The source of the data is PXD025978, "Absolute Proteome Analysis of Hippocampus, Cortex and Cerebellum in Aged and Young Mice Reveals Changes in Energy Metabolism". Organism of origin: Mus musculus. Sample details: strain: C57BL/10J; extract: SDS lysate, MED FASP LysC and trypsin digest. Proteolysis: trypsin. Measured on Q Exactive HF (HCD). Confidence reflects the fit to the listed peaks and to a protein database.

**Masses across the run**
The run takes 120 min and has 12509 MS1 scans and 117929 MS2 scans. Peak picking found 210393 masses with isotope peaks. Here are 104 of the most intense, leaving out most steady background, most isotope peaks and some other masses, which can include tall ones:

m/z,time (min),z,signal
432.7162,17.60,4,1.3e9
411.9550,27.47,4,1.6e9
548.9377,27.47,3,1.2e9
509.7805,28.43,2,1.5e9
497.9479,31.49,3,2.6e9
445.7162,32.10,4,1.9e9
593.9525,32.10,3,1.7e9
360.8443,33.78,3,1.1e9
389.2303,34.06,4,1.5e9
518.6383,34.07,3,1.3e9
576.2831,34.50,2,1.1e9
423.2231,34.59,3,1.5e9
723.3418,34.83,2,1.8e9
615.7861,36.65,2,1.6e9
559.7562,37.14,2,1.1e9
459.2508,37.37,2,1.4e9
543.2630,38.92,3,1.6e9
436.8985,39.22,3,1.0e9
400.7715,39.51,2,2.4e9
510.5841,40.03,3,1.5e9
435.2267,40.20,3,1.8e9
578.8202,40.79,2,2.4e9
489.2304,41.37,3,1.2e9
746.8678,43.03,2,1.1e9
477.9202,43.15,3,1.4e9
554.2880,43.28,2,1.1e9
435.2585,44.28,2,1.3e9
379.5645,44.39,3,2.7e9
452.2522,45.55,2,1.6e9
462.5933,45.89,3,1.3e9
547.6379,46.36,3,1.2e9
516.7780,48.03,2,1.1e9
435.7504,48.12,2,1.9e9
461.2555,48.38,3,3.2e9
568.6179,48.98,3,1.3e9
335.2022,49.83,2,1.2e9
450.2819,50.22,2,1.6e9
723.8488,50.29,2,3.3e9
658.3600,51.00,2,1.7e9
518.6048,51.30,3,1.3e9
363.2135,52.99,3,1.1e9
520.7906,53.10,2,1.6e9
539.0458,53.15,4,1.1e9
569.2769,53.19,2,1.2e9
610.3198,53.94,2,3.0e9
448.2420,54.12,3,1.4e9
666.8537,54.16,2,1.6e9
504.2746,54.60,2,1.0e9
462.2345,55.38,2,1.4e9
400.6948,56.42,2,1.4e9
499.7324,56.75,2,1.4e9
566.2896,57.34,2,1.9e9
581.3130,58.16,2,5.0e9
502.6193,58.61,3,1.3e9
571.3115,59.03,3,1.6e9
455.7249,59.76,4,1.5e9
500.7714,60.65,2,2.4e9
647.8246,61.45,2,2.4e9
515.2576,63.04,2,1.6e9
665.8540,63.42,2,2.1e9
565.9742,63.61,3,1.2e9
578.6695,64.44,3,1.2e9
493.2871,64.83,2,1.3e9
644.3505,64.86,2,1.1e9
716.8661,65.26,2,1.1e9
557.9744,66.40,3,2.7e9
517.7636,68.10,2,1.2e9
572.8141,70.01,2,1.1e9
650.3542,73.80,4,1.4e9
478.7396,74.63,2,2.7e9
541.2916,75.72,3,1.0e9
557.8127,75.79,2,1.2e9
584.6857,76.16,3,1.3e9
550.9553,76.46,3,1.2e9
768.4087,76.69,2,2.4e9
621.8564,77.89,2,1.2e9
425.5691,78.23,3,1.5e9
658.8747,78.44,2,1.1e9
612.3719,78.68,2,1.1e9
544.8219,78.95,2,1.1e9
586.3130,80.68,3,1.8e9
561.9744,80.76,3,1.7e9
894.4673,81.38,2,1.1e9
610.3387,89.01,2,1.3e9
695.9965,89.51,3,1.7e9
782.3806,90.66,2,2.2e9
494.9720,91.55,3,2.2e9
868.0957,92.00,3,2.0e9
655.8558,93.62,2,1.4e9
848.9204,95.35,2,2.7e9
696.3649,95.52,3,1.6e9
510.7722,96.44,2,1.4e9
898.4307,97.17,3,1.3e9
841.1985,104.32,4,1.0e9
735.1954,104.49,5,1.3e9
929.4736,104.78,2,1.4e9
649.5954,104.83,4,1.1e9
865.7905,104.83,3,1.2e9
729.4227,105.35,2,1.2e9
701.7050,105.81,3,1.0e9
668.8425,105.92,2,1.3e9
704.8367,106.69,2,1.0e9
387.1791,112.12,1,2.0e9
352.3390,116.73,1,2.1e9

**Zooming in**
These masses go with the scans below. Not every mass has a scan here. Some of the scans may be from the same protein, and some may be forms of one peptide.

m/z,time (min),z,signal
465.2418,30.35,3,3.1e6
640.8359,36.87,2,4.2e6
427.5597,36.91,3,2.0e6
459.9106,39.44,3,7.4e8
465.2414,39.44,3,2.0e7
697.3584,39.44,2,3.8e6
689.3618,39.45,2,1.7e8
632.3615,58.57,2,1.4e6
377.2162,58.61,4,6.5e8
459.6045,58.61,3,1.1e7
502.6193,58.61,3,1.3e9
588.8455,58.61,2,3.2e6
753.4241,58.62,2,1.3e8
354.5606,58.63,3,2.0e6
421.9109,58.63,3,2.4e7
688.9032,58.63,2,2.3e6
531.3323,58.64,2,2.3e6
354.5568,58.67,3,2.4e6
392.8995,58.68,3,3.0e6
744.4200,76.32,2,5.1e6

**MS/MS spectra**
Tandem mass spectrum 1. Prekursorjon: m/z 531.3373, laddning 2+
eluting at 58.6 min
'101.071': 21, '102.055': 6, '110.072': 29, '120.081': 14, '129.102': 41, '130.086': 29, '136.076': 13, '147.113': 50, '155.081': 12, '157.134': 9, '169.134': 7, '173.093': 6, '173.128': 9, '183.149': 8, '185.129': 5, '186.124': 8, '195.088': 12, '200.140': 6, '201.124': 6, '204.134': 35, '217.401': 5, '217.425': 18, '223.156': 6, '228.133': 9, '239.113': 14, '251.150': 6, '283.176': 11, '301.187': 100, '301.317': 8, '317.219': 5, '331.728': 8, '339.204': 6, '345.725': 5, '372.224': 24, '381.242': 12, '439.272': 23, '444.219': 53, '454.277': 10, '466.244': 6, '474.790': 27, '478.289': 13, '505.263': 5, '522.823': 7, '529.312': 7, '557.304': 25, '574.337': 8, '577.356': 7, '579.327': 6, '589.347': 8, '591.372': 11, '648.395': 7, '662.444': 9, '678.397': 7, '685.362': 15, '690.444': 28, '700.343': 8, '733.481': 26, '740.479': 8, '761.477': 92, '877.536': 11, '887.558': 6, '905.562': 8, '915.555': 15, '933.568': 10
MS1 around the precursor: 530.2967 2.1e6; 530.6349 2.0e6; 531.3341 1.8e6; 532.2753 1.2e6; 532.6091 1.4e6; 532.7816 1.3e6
What each peak is:
immonium H: 110.07
y1-H2O: 129.10
y1-NH3: 130.09
y1: 147.11
int PG: 155.08
a2: 157.13
b2: 185.13
y2-H2O: 186.12
y2: 204.13
y3-H2O: 283.18
y3: 301.19
b6²⁺: 345.73
y4: 372.22
b7²⁺: 381.24
y8²⁺: 439.27
y9²⁺: 474.79
b4: 478.29
parent-NH3²⁺: 522.82
b5: 591.37
a6: 662.44
b6: 690.44
a7: 733.48
y7: 740.48
b7: 761.48
y8: 877.54
a9: 887.56
b9: 915.56
Candidate: IAHRIVAPGK
Match confidence: 0.90
Protein: Fructose-bisphosphate aldolase A (Aldoa, P05064)

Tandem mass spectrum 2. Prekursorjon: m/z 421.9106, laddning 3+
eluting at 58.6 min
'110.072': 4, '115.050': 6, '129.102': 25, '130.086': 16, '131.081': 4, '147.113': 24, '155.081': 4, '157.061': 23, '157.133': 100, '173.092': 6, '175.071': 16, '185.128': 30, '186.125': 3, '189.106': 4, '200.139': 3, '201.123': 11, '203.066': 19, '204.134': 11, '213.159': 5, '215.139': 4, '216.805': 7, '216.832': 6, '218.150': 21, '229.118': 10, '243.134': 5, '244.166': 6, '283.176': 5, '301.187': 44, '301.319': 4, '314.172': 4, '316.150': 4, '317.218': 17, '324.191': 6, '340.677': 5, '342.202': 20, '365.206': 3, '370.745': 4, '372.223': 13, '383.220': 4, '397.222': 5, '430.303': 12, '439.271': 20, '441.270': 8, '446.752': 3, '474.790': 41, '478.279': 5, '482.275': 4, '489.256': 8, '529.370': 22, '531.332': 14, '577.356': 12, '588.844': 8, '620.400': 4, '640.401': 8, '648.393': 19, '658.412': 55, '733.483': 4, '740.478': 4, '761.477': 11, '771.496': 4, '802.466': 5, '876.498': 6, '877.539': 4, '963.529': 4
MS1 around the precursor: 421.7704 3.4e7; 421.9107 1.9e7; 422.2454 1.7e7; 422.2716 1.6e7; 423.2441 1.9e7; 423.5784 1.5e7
Against scan 1, this peptide measures about 202.05 Da heavier. The two peak together, so the shorter may have broken off the longer in the ion source. Recurring here: scan 1's y1, y2, y3, y4, y7, y8, y8²⁺ and y9²⁺. Shifted by that mass, divided by the ion's charge: scan 1's b6²⁺ to 446.75 (b8²⁺ here), b7 to 963.53 (b9 here), b7²⁺ to 482.28 (b9²⁺ here).
What each peak is:
immonium H: 110.07
y1-H2O: 129.10
y1-NH3: 130.09
y1: 147.11
a2: 175.07
y2-H2O: 186.13
b2: 203.07
y2: 204.13
y3-H2O: 283.18
y3: 301.19
b3: 316.15
b6²⁺: 340.68
int AHR: 365.21
y7²⁺: 370.75
y4: 372.22
b7²⁺: 397.22
y8²⁺: 439.27
b8²⁺: 446.75
y9²⁺: 474.79
b9²⁺: 482.28
y10²⁺: 531.33
y11²⁺: 588.84
y7: 740.48
y8: 877.54
b9: 963.53
Candidate: SDIAHRIVAPGK
Match confidence: 0.99
Protein: Fructose-bisphosphate aldolase A (Aldoa, P05064)

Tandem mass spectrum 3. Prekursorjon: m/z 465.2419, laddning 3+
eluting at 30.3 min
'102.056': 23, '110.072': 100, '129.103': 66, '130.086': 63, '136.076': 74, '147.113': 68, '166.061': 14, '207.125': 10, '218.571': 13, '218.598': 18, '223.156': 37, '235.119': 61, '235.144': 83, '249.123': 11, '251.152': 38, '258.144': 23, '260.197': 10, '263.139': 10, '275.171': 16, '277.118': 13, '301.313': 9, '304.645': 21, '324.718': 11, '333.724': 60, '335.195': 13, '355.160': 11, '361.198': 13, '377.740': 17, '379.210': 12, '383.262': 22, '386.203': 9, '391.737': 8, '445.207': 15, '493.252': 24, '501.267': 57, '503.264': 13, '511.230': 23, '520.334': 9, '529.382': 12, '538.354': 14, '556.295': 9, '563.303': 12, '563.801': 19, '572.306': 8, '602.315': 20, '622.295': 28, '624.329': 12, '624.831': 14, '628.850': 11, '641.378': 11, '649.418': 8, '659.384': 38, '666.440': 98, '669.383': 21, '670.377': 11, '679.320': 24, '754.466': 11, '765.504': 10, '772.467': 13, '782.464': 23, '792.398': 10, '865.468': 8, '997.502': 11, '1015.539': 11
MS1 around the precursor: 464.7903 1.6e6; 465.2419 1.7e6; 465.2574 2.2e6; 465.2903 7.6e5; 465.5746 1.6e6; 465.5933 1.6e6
What each peak is:
immonium E: 102.06
y1-H2O: 129.10
y1-NH3: 130.09
immonium Y: 136.08
y1: 147.11
y2-NH3: 258.14
y2: 275.17
int PEQ: 355.16
y3-H2O: 386.20
y4: 501.27
y10-H2O²⁺: 563.30
y10²⁺: 572.31
y5: 602.32
b7: 792.40
Candidate: SYPYPALTPEQK
Match confidence: 0.90
Protein: a variant or close relative of Fructose-bisphosphate aldolase A (Aldoa, P05064)
Probably co-isolated: HLQNEINRLEK (3+), giving b2 251.15, b3 379.21, b4 493.25, b5 622.30, y5 659.38, y6 772.47

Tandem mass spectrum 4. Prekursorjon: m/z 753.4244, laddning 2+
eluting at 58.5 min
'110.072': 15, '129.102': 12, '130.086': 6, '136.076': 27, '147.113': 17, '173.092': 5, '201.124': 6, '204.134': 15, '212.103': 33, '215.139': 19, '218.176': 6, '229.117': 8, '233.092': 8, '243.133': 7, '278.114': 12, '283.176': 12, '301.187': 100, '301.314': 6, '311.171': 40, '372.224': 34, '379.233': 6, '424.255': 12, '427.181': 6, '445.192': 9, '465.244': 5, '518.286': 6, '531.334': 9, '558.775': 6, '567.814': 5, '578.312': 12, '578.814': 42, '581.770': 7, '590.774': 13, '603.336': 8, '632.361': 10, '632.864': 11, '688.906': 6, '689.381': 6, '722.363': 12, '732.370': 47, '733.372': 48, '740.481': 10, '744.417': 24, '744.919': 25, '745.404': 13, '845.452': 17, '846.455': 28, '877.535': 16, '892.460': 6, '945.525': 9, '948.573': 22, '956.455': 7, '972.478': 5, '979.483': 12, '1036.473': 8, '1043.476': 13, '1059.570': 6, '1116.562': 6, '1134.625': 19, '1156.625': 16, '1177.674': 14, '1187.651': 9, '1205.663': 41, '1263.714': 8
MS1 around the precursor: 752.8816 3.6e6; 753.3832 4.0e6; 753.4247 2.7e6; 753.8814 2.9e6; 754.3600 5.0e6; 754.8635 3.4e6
Against scan 2, the neutral mass is about 242.12 Da heavier. The two peak together, so the shorter may have broken off the longer in the ion source. Shared peaks include that scan's y1, y2, y3, y4, y7, y8 and y10²⁺. Moved by the same mass, divided by the ion's charge: scan 2's b2 to 445.19 (b4 here), b7²⁺ to 518.29 (b9²⁺ here), b8²⁺ to 567.81 (b10²⁺ here), b9 to 1205.66 (b11 here), b9²⁺ to 603.34 (b11²⁺ here).
What each peak is:
immonium H: 110.07
y1-H2O: 129.10
y1-NH3: 130.09
y1: 147.11
int LS: 201.12
y2: 204.13
a2: 215.14
int DI: 229.12
b2: 243.13
y3-H2O: 283.18
y3: 301.19
y4: 372.22
b4-H2O: 427.18
b4: 445.19
b9²⁺: 518.29
y10²⁺: 531.33
b10²⁺: 567.81
b11²⁺: 603.34
y12²⁺: 632.36
y12²⁺+i: 632.86
y13²⁺: 688.91
y7: 740.48
parent-H2O²⁺: 744.42
parent-H2O²⁺+i: 744.92
y8: 877.54
y9: 948.57
b10: 1134.63
a11: 1177.67
b11-H2O: 1187.65
b11: 1205.66
y12: 1263.71
Candidate: ELSDIAHRIVAPGK
Match confidence: 0.99
Protein: Fructose-bisphosphate aldolase A (Aldoa, P05064)

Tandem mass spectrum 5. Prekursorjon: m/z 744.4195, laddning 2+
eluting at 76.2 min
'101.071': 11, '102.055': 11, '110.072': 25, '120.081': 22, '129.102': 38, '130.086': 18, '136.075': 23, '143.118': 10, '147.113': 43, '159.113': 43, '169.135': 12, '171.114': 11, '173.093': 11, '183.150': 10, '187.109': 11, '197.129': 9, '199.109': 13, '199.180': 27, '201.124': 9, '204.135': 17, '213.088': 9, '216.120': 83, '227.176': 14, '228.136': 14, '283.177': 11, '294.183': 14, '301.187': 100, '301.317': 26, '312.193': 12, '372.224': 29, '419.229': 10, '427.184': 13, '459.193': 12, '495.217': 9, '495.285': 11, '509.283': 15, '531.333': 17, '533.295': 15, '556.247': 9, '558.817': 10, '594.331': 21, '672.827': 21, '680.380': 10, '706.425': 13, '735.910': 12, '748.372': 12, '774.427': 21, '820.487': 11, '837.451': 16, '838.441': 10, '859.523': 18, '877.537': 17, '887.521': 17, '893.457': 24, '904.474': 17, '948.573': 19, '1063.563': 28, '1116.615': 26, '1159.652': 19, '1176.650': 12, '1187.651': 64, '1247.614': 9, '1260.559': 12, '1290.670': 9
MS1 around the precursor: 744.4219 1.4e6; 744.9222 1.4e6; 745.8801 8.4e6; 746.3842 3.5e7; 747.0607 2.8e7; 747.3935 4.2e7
What each peak is:
a1: 102.06
immonium H: 110.07
y1-H2O: 129.10
y1-NH3: 130.09
y1: 147.11
y2-NH3: 187.11
y2: 204.14
y3-H2O: 283.18
y3: 301.19
y4: 372.22
b4: 427.18
b9²⁺: 509.28
y10²⁺: 531.33
b10²⁺: 558.82
b11²⁺: 594.33
parent-NH3²⁺: 735.91
b7: 748.37
y8: 877.54
b8: 904.47
y9: 948.57
b10: 1116.62
a11: 1159.65
b11: 1187.65
Candidate: ELSD[Dehydrated]IAHRIVAPGK
Match confidence: 0.45
Other candidates: E[Dehydrated]LSDIAHRIVAPGK (confidence 0.25); ELS[Dehydrated]DIAHRIVAPGK (confidence 0.20)
Protein: Fructose-bisphosphate aldolase A (Aldoa, P05064)

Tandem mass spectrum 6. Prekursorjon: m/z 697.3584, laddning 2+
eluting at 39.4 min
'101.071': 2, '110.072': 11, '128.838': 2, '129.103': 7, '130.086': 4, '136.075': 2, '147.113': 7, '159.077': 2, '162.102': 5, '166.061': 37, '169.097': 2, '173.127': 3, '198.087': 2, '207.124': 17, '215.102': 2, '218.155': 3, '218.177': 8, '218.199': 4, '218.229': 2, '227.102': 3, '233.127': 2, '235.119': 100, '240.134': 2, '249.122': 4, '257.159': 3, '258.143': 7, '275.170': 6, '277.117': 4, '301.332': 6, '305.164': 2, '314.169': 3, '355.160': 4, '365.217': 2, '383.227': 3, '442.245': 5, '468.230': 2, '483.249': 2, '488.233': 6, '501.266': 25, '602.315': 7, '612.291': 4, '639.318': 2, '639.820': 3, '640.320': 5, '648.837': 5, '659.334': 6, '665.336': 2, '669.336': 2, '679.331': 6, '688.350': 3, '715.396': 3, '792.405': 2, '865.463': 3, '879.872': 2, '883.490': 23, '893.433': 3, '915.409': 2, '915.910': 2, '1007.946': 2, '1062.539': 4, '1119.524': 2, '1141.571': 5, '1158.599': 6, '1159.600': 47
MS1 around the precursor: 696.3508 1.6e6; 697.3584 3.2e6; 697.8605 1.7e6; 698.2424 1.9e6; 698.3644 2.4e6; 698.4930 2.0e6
The same neutral mass as scan 3, at another charge, but 9 min later. Shared peaks include scan 3's b7, y1, y2, y4 and y5.
What each peak is:
immonium Q: 101.07
y1-H2O: 129.10
y1-NH3: 130.09
immonium Y: 136.08
y1: 147.11
y2-H2O: 257.16
y2-NH3: 258.14
y2: 275.17
int PEQ: 355.16
int PALT: 383.23
y8²⁺: 442.25
y4-H2O: 483.25
y4: 501.27
y5: 602.32
parent-H2O²⁺: 688.35
y6: 715.40
b7: 792.41
y8-H2O: 865.46
y8: 883.49
b8: 893.43
b10: 1119.52
Candidate: SYPYPALTPEQK
Match confidence: 0.90
Protein: a variant or close relative of Fructose-bisphosphate aldolase A (Aldoa, P05064)

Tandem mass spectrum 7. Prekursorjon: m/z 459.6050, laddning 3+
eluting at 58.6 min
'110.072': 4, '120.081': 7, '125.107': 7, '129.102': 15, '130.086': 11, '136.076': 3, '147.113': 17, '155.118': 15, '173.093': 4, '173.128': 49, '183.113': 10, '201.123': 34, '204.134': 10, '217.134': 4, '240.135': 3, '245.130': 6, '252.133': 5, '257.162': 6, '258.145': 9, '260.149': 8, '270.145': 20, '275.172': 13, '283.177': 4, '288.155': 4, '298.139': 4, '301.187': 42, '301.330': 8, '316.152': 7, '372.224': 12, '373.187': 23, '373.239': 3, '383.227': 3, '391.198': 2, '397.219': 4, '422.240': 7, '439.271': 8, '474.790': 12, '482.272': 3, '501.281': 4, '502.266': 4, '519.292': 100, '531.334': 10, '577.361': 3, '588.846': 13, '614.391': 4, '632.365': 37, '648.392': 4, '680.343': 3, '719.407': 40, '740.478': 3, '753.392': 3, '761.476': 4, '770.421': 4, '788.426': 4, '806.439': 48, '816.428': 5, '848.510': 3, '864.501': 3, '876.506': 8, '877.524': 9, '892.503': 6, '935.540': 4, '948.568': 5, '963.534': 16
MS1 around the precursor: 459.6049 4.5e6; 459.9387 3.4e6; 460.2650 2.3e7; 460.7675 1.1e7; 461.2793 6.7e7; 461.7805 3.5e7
Against scan 2, the neutral mass is about 113.08 Da heavier. The two peak together, so the shorter may have broken off the longer in the ion source. Recurring here: that scan's y2, y3, y4, y7, y8²⁺, y9²⁺, y10²⁺ and y11²⁺. Shifted by that mass, divided by the ion's charge: scan 2's b2 to 316.15 (b3 here), b6²⁺ to 397.22 (b7²⁺ here).
What each peak is:
immonium H: 110.07
y1-H2O: 129.10
y1-NH3: 130.09
y1: 147.11
a2: 173.13
b2-H2O: 183.11
b2: 201.12
y2: 204.13
y3-H2O: 283.18
a3: 288.16
b3-H2O: 298.14
y3: 301.19
b3: 316.15
y4: 372.22
b7²⁺: 397.22
y8²⁺: 439.27
y9²⁺: 474.79
y10²⁺: 531.33
y11²⁺: 588.85
y12²⁺: 632.37
y7: 740.48
y9: 948.57
Candidate: LSDIAHRIVAPGK
Match confidence: 0.99
Protein: Fructose-bisphosphate aldolase A (Aldoa, P05064)

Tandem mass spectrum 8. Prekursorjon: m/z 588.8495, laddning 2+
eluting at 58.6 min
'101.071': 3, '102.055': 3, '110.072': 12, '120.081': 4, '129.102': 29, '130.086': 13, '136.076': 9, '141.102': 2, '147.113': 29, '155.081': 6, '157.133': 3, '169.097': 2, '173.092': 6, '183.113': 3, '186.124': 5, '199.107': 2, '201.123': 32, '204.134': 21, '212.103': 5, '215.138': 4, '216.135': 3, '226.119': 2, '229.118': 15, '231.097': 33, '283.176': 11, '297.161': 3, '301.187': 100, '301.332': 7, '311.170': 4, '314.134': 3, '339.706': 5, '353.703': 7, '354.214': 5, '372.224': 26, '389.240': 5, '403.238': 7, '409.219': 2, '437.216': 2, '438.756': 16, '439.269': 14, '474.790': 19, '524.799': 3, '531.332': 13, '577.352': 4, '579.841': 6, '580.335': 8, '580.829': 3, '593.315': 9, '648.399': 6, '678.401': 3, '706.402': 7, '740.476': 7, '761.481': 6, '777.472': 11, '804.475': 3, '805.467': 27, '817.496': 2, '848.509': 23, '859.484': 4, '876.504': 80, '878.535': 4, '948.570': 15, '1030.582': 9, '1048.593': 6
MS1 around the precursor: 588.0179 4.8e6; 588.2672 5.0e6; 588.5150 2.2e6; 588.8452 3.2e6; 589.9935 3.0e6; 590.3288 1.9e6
Compared with scan 2, this peptide measures about 87.03 Da lighter. The two peak together, so the shorter may have broken off the longer in the ion source. The peaks in common include that scan's y1, y2, y3, y4, y7, y8²⁺, y9²⁺ and y10²⁺. Moved by the same mass, divided by the ion's charge: scan 2's b3 to 229.12 (b2 here), b6²⁺ to 297.16 (b5²⁺ here), b7²⁺ to 353.70 (b6²⁺ here), b8²⁺ to 403.24 (b7²⁺ here), b9 to 876.50 (b8 here).
What each peak is:
immonium H: 110.07
y1-H2O: 129.10
y1-NH3: 130.09
int AP-CO: 141.10
y1: 147.11
int PG: 155.08
int AP: 169.10
y2-H2O: 186.12
a2: 201.12
y2: 204.13
int APG: 226.12
b2: 229.12
y3-H2O: 283.18
b5²⁺: 297.16
y3: 301.19
b6²⁺: 353.70
y4-H2O: 354.21
y4: 372.22
b7²⁺: 403.24
a4: 409.22
b4: 437.22
b8²⁺: 438.76
y8²⁺: 439.27
y9²⁺: 474.79
y10²⁺: 531.33
parent-H2O²⁺: 579.84
parent-NH3²⁺: 580.34
b5: 593.32
a6: 678.40
b6: 706.40
y7: 740.48
a7: 777.47
b7: 805.47
a8: 848.51
b8-NH3: 859.48
b8: 876.50
y9: 948.57
b10: 1030.58
Candidate: DIAHRIVAPGK
Match confidence: 0.90
Protein: Fructose-bisphosphate aldolase A (Aldoa, P05064)

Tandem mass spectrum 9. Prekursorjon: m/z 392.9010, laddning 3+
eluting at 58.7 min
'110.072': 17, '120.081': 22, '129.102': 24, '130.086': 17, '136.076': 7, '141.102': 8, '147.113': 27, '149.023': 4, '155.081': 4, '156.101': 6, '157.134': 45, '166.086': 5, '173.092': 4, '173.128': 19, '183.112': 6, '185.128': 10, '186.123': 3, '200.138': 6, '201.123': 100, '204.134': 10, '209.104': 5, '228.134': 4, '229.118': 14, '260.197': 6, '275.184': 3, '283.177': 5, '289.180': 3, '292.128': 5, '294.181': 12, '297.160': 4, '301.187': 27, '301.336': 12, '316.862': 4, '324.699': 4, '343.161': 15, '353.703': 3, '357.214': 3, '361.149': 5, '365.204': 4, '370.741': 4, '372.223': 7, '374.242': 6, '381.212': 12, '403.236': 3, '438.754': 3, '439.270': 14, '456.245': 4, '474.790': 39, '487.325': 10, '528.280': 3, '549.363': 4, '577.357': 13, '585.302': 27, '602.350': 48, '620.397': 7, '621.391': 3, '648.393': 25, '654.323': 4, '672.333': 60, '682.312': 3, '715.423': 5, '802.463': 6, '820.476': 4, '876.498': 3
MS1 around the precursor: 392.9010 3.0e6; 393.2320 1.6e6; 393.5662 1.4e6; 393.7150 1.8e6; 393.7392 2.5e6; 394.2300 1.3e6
The same neutral mass as scan 8, at another charge and at about the same time. Shared peaks include scan 8's b8, b8²⁺, y1, y2, y3, y4, y8²⁺ and y9²⁺.
What each peak is:
immonium H: 110.07
y1-H2O: 129.10
y1-NH3: 130.09
y1: 147.11
y2-H2O: 186.12
a2: 201.12
y2: 204.13
b2: 229.12
y3-H2O: 283.18
b5²⁺: 297.16
y3: 301.19
y9³⁺: 316.86
b6²⁺: 353.70
int AHR: 365.20
y7²⁺: 370.74
y4: 372.22
b7²⁺: 403.24
b8²⁺: 438.75
y8²⁺: 439.27
y9²⁺: 474.79
b8: 876.50
Candidate: DIAHRIVAPGK
Match confidence: 0.99
Protein: Fructose-bisphosphate aldolase A (Aldoa, P05064)

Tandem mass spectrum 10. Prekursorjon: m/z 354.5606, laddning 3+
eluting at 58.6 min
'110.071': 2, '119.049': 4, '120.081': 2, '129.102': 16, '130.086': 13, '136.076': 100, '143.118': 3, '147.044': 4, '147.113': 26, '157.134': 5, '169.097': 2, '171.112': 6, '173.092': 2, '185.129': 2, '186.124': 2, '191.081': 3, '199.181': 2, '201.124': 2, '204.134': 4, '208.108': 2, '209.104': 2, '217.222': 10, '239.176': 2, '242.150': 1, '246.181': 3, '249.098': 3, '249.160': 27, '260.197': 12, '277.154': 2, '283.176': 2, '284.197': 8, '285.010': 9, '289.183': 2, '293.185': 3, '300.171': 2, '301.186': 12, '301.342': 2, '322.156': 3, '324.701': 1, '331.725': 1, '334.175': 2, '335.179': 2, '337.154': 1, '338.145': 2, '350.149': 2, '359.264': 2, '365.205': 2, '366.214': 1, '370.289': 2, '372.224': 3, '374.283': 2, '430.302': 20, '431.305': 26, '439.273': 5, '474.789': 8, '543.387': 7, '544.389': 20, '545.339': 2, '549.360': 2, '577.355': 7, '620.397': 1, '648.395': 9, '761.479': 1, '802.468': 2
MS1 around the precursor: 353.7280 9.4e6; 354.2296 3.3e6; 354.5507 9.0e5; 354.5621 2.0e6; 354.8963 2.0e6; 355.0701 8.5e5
The same neutral mass as scan 1, in a different charge state and at about the same time. Shared peaks include that scan's b2, b7, y1, y2, y3, y4, y8²⁺ and y9²⁺.
What each peak is:
immonium H: 110.07
y1-H2O: 129.10
y1-NH3: 130.09
y1: 147.11
a2: 157.13
b2: 185.13
y2-H2O: 186.12
y2: 204.13
y3-H2O: 283.18
y8³⁺: 293.19
y3: 301.19
y4: 372.22
y8²⁺: 439.27
y9²⁺: 474.79
b7: 761.48
Candidate: IAHRIVAPGK
Match confidence: 0.90
Protein: Fructose-bisphosphate aldolase A (Aldoa, P05064)

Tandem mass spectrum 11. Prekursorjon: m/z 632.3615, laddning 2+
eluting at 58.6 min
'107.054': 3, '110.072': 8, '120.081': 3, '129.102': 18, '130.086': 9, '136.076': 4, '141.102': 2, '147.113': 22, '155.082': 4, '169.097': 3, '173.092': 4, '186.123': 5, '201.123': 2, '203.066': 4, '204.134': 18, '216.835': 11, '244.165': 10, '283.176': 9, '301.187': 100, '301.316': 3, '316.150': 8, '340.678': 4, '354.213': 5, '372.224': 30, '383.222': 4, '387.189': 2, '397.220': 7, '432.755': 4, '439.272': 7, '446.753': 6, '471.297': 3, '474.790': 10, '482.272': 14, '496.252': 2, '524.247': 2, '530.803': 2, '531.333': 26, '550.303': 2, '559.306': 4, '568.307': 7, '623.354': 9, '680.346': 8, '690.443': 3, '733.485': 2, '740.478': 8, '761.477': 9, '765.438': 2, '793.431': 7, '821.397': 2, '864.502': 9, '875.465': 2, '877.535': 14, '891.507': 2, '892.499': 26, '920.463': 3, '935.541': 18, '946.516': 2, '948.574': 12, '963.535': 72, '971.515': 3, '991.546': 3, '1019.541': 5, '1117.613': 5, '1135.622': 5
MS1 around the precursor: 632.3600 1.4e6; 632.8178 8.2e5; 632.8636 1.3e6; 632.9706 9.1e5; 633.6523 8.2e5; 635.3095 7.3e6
The same neutral mass as scan 2, in a different charge state and at about the same time. Shared peaks include scan 2's y2, y3, y4, y7, y8, y8²⁺, y9²⁺ and y10²⁺.
What each peak is:
immonium H: 110.07
y1-H2O: 129.10
y1-NH3: 130.09
int AP-CO: 141.10
y1: 147.11
int PG: 155.08
int AP: 169.10
y2-H2O: 186.12
b2: 203.07
y2: 204.13
y3-H2O: 283.18
y3: 301.19
b3: 316.15
b6²⁺: 340.68
y4-H2O: 354.21
y4: 372.22
b4: 387.19
b7²⁺: 397.22
y8²⁺: 439.27
b8²⁺: 446.75
y5: 471.30
y9²⁺: 474.79
b9²⁺: 482.27
a5: 496.25
b5: 524.25
b10²⁺: 530.80
y10²⁺: 531.33
b11-H2O²⁺: 550.30
b11²⁺: 559.31
parent-H2O²⁺: 623.35
b6: 680.35
y7: 740.48
a7: 765.44
b7: 793.43
a8: 864.50
b8-NH3: 875.47
y8: 877.54
b8: 892.50
a9: 935.54
b9-NH3: 946.52
y9: 948.57
b9: 963.54
b11: 1117.61
Candidate: SDIAHRIVAPGK
Match confidence: 0.99
Protein: Fructose-bisphosphate aldolase A (Aldoa, P05064)

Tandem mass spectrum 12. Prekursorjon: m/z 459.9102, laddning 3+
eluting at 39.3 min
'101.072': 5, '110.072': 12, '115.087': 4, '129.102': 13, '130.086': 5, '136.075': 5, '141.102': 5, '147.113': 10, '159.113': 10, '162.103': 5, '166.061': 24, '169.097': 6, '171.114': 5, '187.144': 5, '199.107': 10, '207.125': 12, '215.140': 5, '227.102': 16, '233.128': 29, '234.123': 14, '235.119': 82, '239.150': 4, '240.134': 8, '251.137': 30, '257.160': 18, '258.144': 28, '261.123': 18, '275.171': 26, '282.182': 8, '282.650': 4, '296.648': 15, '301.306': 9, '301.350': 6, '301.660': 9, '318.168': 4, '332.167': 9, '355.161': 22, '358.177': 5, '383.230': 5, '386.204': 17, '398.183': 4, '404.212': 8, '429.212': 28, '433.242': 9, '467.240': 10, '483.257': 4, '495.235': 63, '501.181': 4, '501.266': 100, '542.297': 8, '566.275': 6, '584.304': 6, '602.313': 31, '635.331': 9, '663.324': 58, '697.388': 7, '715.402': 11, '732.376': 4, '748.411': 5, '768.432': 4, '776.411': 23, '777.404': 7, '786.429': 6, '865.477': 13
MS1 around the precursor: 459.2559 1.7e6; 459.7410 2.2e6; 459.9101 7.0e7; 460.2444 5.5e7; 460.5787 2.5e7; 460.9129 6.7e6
What each peak is:
immonium Q: 101.07
immonium H: 110.07
y1-H2O: 129.10
y1-NH3: 130.09
immonium Y: 136.08
int PA-CO: 141.10
y1: 147.11
int PA: 169.10
int TP-CO: 171.11
int LT-CO: 187.14
int TP: 199.11
a2: 207.13
int LT: 215.14
int PE: 227.10
int PY-CO: 233.13
b2: 235.12
y4²⁺: 251.14
y2-H2O: 257.16
y2-NH3: 258.14
int PY: 261.12
y2: 275.17
int PAL: 282.18
b5²⁺: 296.65
y5²⁺: 301.66
int PEQ: 355.16
int PYP: 358.18
int PALT: 383.23
y3-H2O: 386.20
int HPY: 398.18
y3: 404.21
int PYPA: 429.21
y8-H2O²⁺: 433.24
a4: 467.24
y4-H2O: 483.26
b4: 495.24
y4: 501.27
int PYPAL: 542.30
y5-H2O: 584.30
y5: 602.31
a6: 635.33
b6: 663.32
y6-H2O: 697.39
y6: 715.40
a7: 748.41
b7: 776.41
y7: 786.43
y8-H2O: 865.48
Candidate: PHPYPALTPEQK
Match confidence: 0.99
Protein: Fructose-bisphosphate aldolase A (Aldoa, P05064)

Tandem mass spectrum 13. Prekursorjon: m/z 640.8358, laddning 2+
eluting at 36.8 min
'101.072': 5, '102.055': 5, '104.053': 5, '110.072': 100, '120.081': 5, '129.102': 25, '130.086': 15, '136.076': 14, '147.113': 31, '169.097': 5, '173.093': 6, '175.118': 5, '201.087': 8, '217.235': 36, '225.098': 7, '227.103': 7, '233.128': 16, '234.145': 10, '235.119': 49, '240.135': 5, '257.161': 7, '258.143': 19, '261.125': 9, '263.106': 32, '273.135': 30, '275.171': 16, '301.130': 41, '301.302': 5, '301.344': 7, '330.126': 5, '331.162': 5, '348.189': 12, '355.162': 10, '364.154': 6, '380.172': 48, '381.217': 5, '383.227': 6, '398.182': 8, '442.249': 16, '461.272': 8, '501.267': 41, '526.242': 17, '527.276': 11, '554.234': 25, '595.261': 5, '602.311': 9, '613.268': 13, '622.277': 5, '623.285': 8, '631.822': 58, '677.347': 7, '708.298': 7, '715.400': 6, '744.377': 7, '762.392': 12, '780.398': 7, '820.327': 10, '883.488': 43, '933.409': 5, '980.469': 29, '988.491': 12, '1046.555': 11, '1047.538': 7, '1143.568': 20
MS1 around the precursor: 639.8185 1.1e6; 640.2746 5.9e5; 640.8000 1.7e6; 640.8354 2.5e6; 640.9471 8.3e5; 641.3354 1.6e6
Relative to scan 12, this peptide measures about 97.05 Da lighter. Shared peaks include that scan's y1, y2, y4, y5 and y6. Moved by the same mass: scan 12's b4 to 398.18 (b3 here).
What each peak is:
immonium Q: 101.07
immonium E: 102.06
immonium H: 110.07
y1-H2O: 129.10
y1-NH3: 130.09
immonium Y: 136.08
y1: 147.11
int PA: 169.10
int PE: 227.10
int PY-CO: 233.13
b2: 235.12
y2-H2O: 257.16
y2-NH3: 258.14
int PY: 261.13
y2: 275.17
int PEQ: 355.16
b3-H2O: 380.17
int PALT: 383.23
b3: 398.18
y8²⁺: 442.25
y4: 501.27
y5: 602.31
parent-H2O²⁺: 631.82
y6: 715.40
b7-H2O: 762.39
b7: 780.40
y8: 883.49
b9-H2O: 988.49
y9: 1046.56
Candidate: HPYPALTPEQK
Match confidence: 0.99
Protein: Fructose-bisphosphate aldolase A (Aldoa, P05064)

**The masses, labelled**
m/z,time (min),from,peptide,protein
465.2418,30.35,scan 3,SYPYPALTPEQK,a variant or close relative of Aldoa
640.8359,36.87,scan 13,HPYPALTPEQK,Aldoa
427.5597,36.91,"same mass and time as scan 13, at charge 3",HPYPALTPEQK,Aldoa
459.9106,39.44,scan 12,PHPYPALTPEQK,Aldoa
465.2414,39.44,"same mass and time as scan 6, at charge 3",SYPYPALTPEQK,a variant or close relative of Aldoa
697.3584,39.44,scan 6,SYPYPALTPEQK,a variant or close relative of Aldoa
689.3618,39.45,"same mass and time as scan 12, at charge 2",PHPYPALTPEQK,Aldoa
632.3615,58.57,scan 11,SDIAHRIVAPGK,Aldoa
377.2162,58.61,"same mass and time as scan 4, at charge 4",ELSDIAHRIVAPGK,Aldoa
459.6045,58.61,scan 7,LSDIAHRIVAPGK,Aldoa
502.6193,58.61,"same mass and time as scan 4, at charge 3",ELSDIAHRIVAPGK,Aldoa
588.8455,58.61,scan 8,DIAHRIVAPGK,Aldoa
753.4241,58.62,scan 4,ELSDIAHRIVAPGK,Aldoa
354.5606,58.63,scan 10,IAHRIVAPGK,Aldoa
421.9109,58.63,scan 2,SDIAHRIVAPGK,Aldoa
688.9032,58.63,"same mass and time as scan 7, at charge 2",LSDIAHRIVAPGK,Aldoa
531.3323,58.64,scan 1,IAHRIVAPGK,Aldoa
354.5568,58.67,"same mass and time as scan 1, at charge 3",IAHRIVAPGK,Aldoa
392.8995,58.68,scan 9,DIAHRIVAPGK,Aldoa
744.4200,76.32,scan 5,ELSD[Dehydrated]IAHRIVAPGK (site uncertain),Aldoa

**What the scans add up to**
- Scans 1, 2, 3, 4, 5, 6, 7, 8, 9, 10, 11, 12 and 13: 8 peptides of Fructose-bisphosphate aldolase A (Aldoa, P05064) or of its close relatives.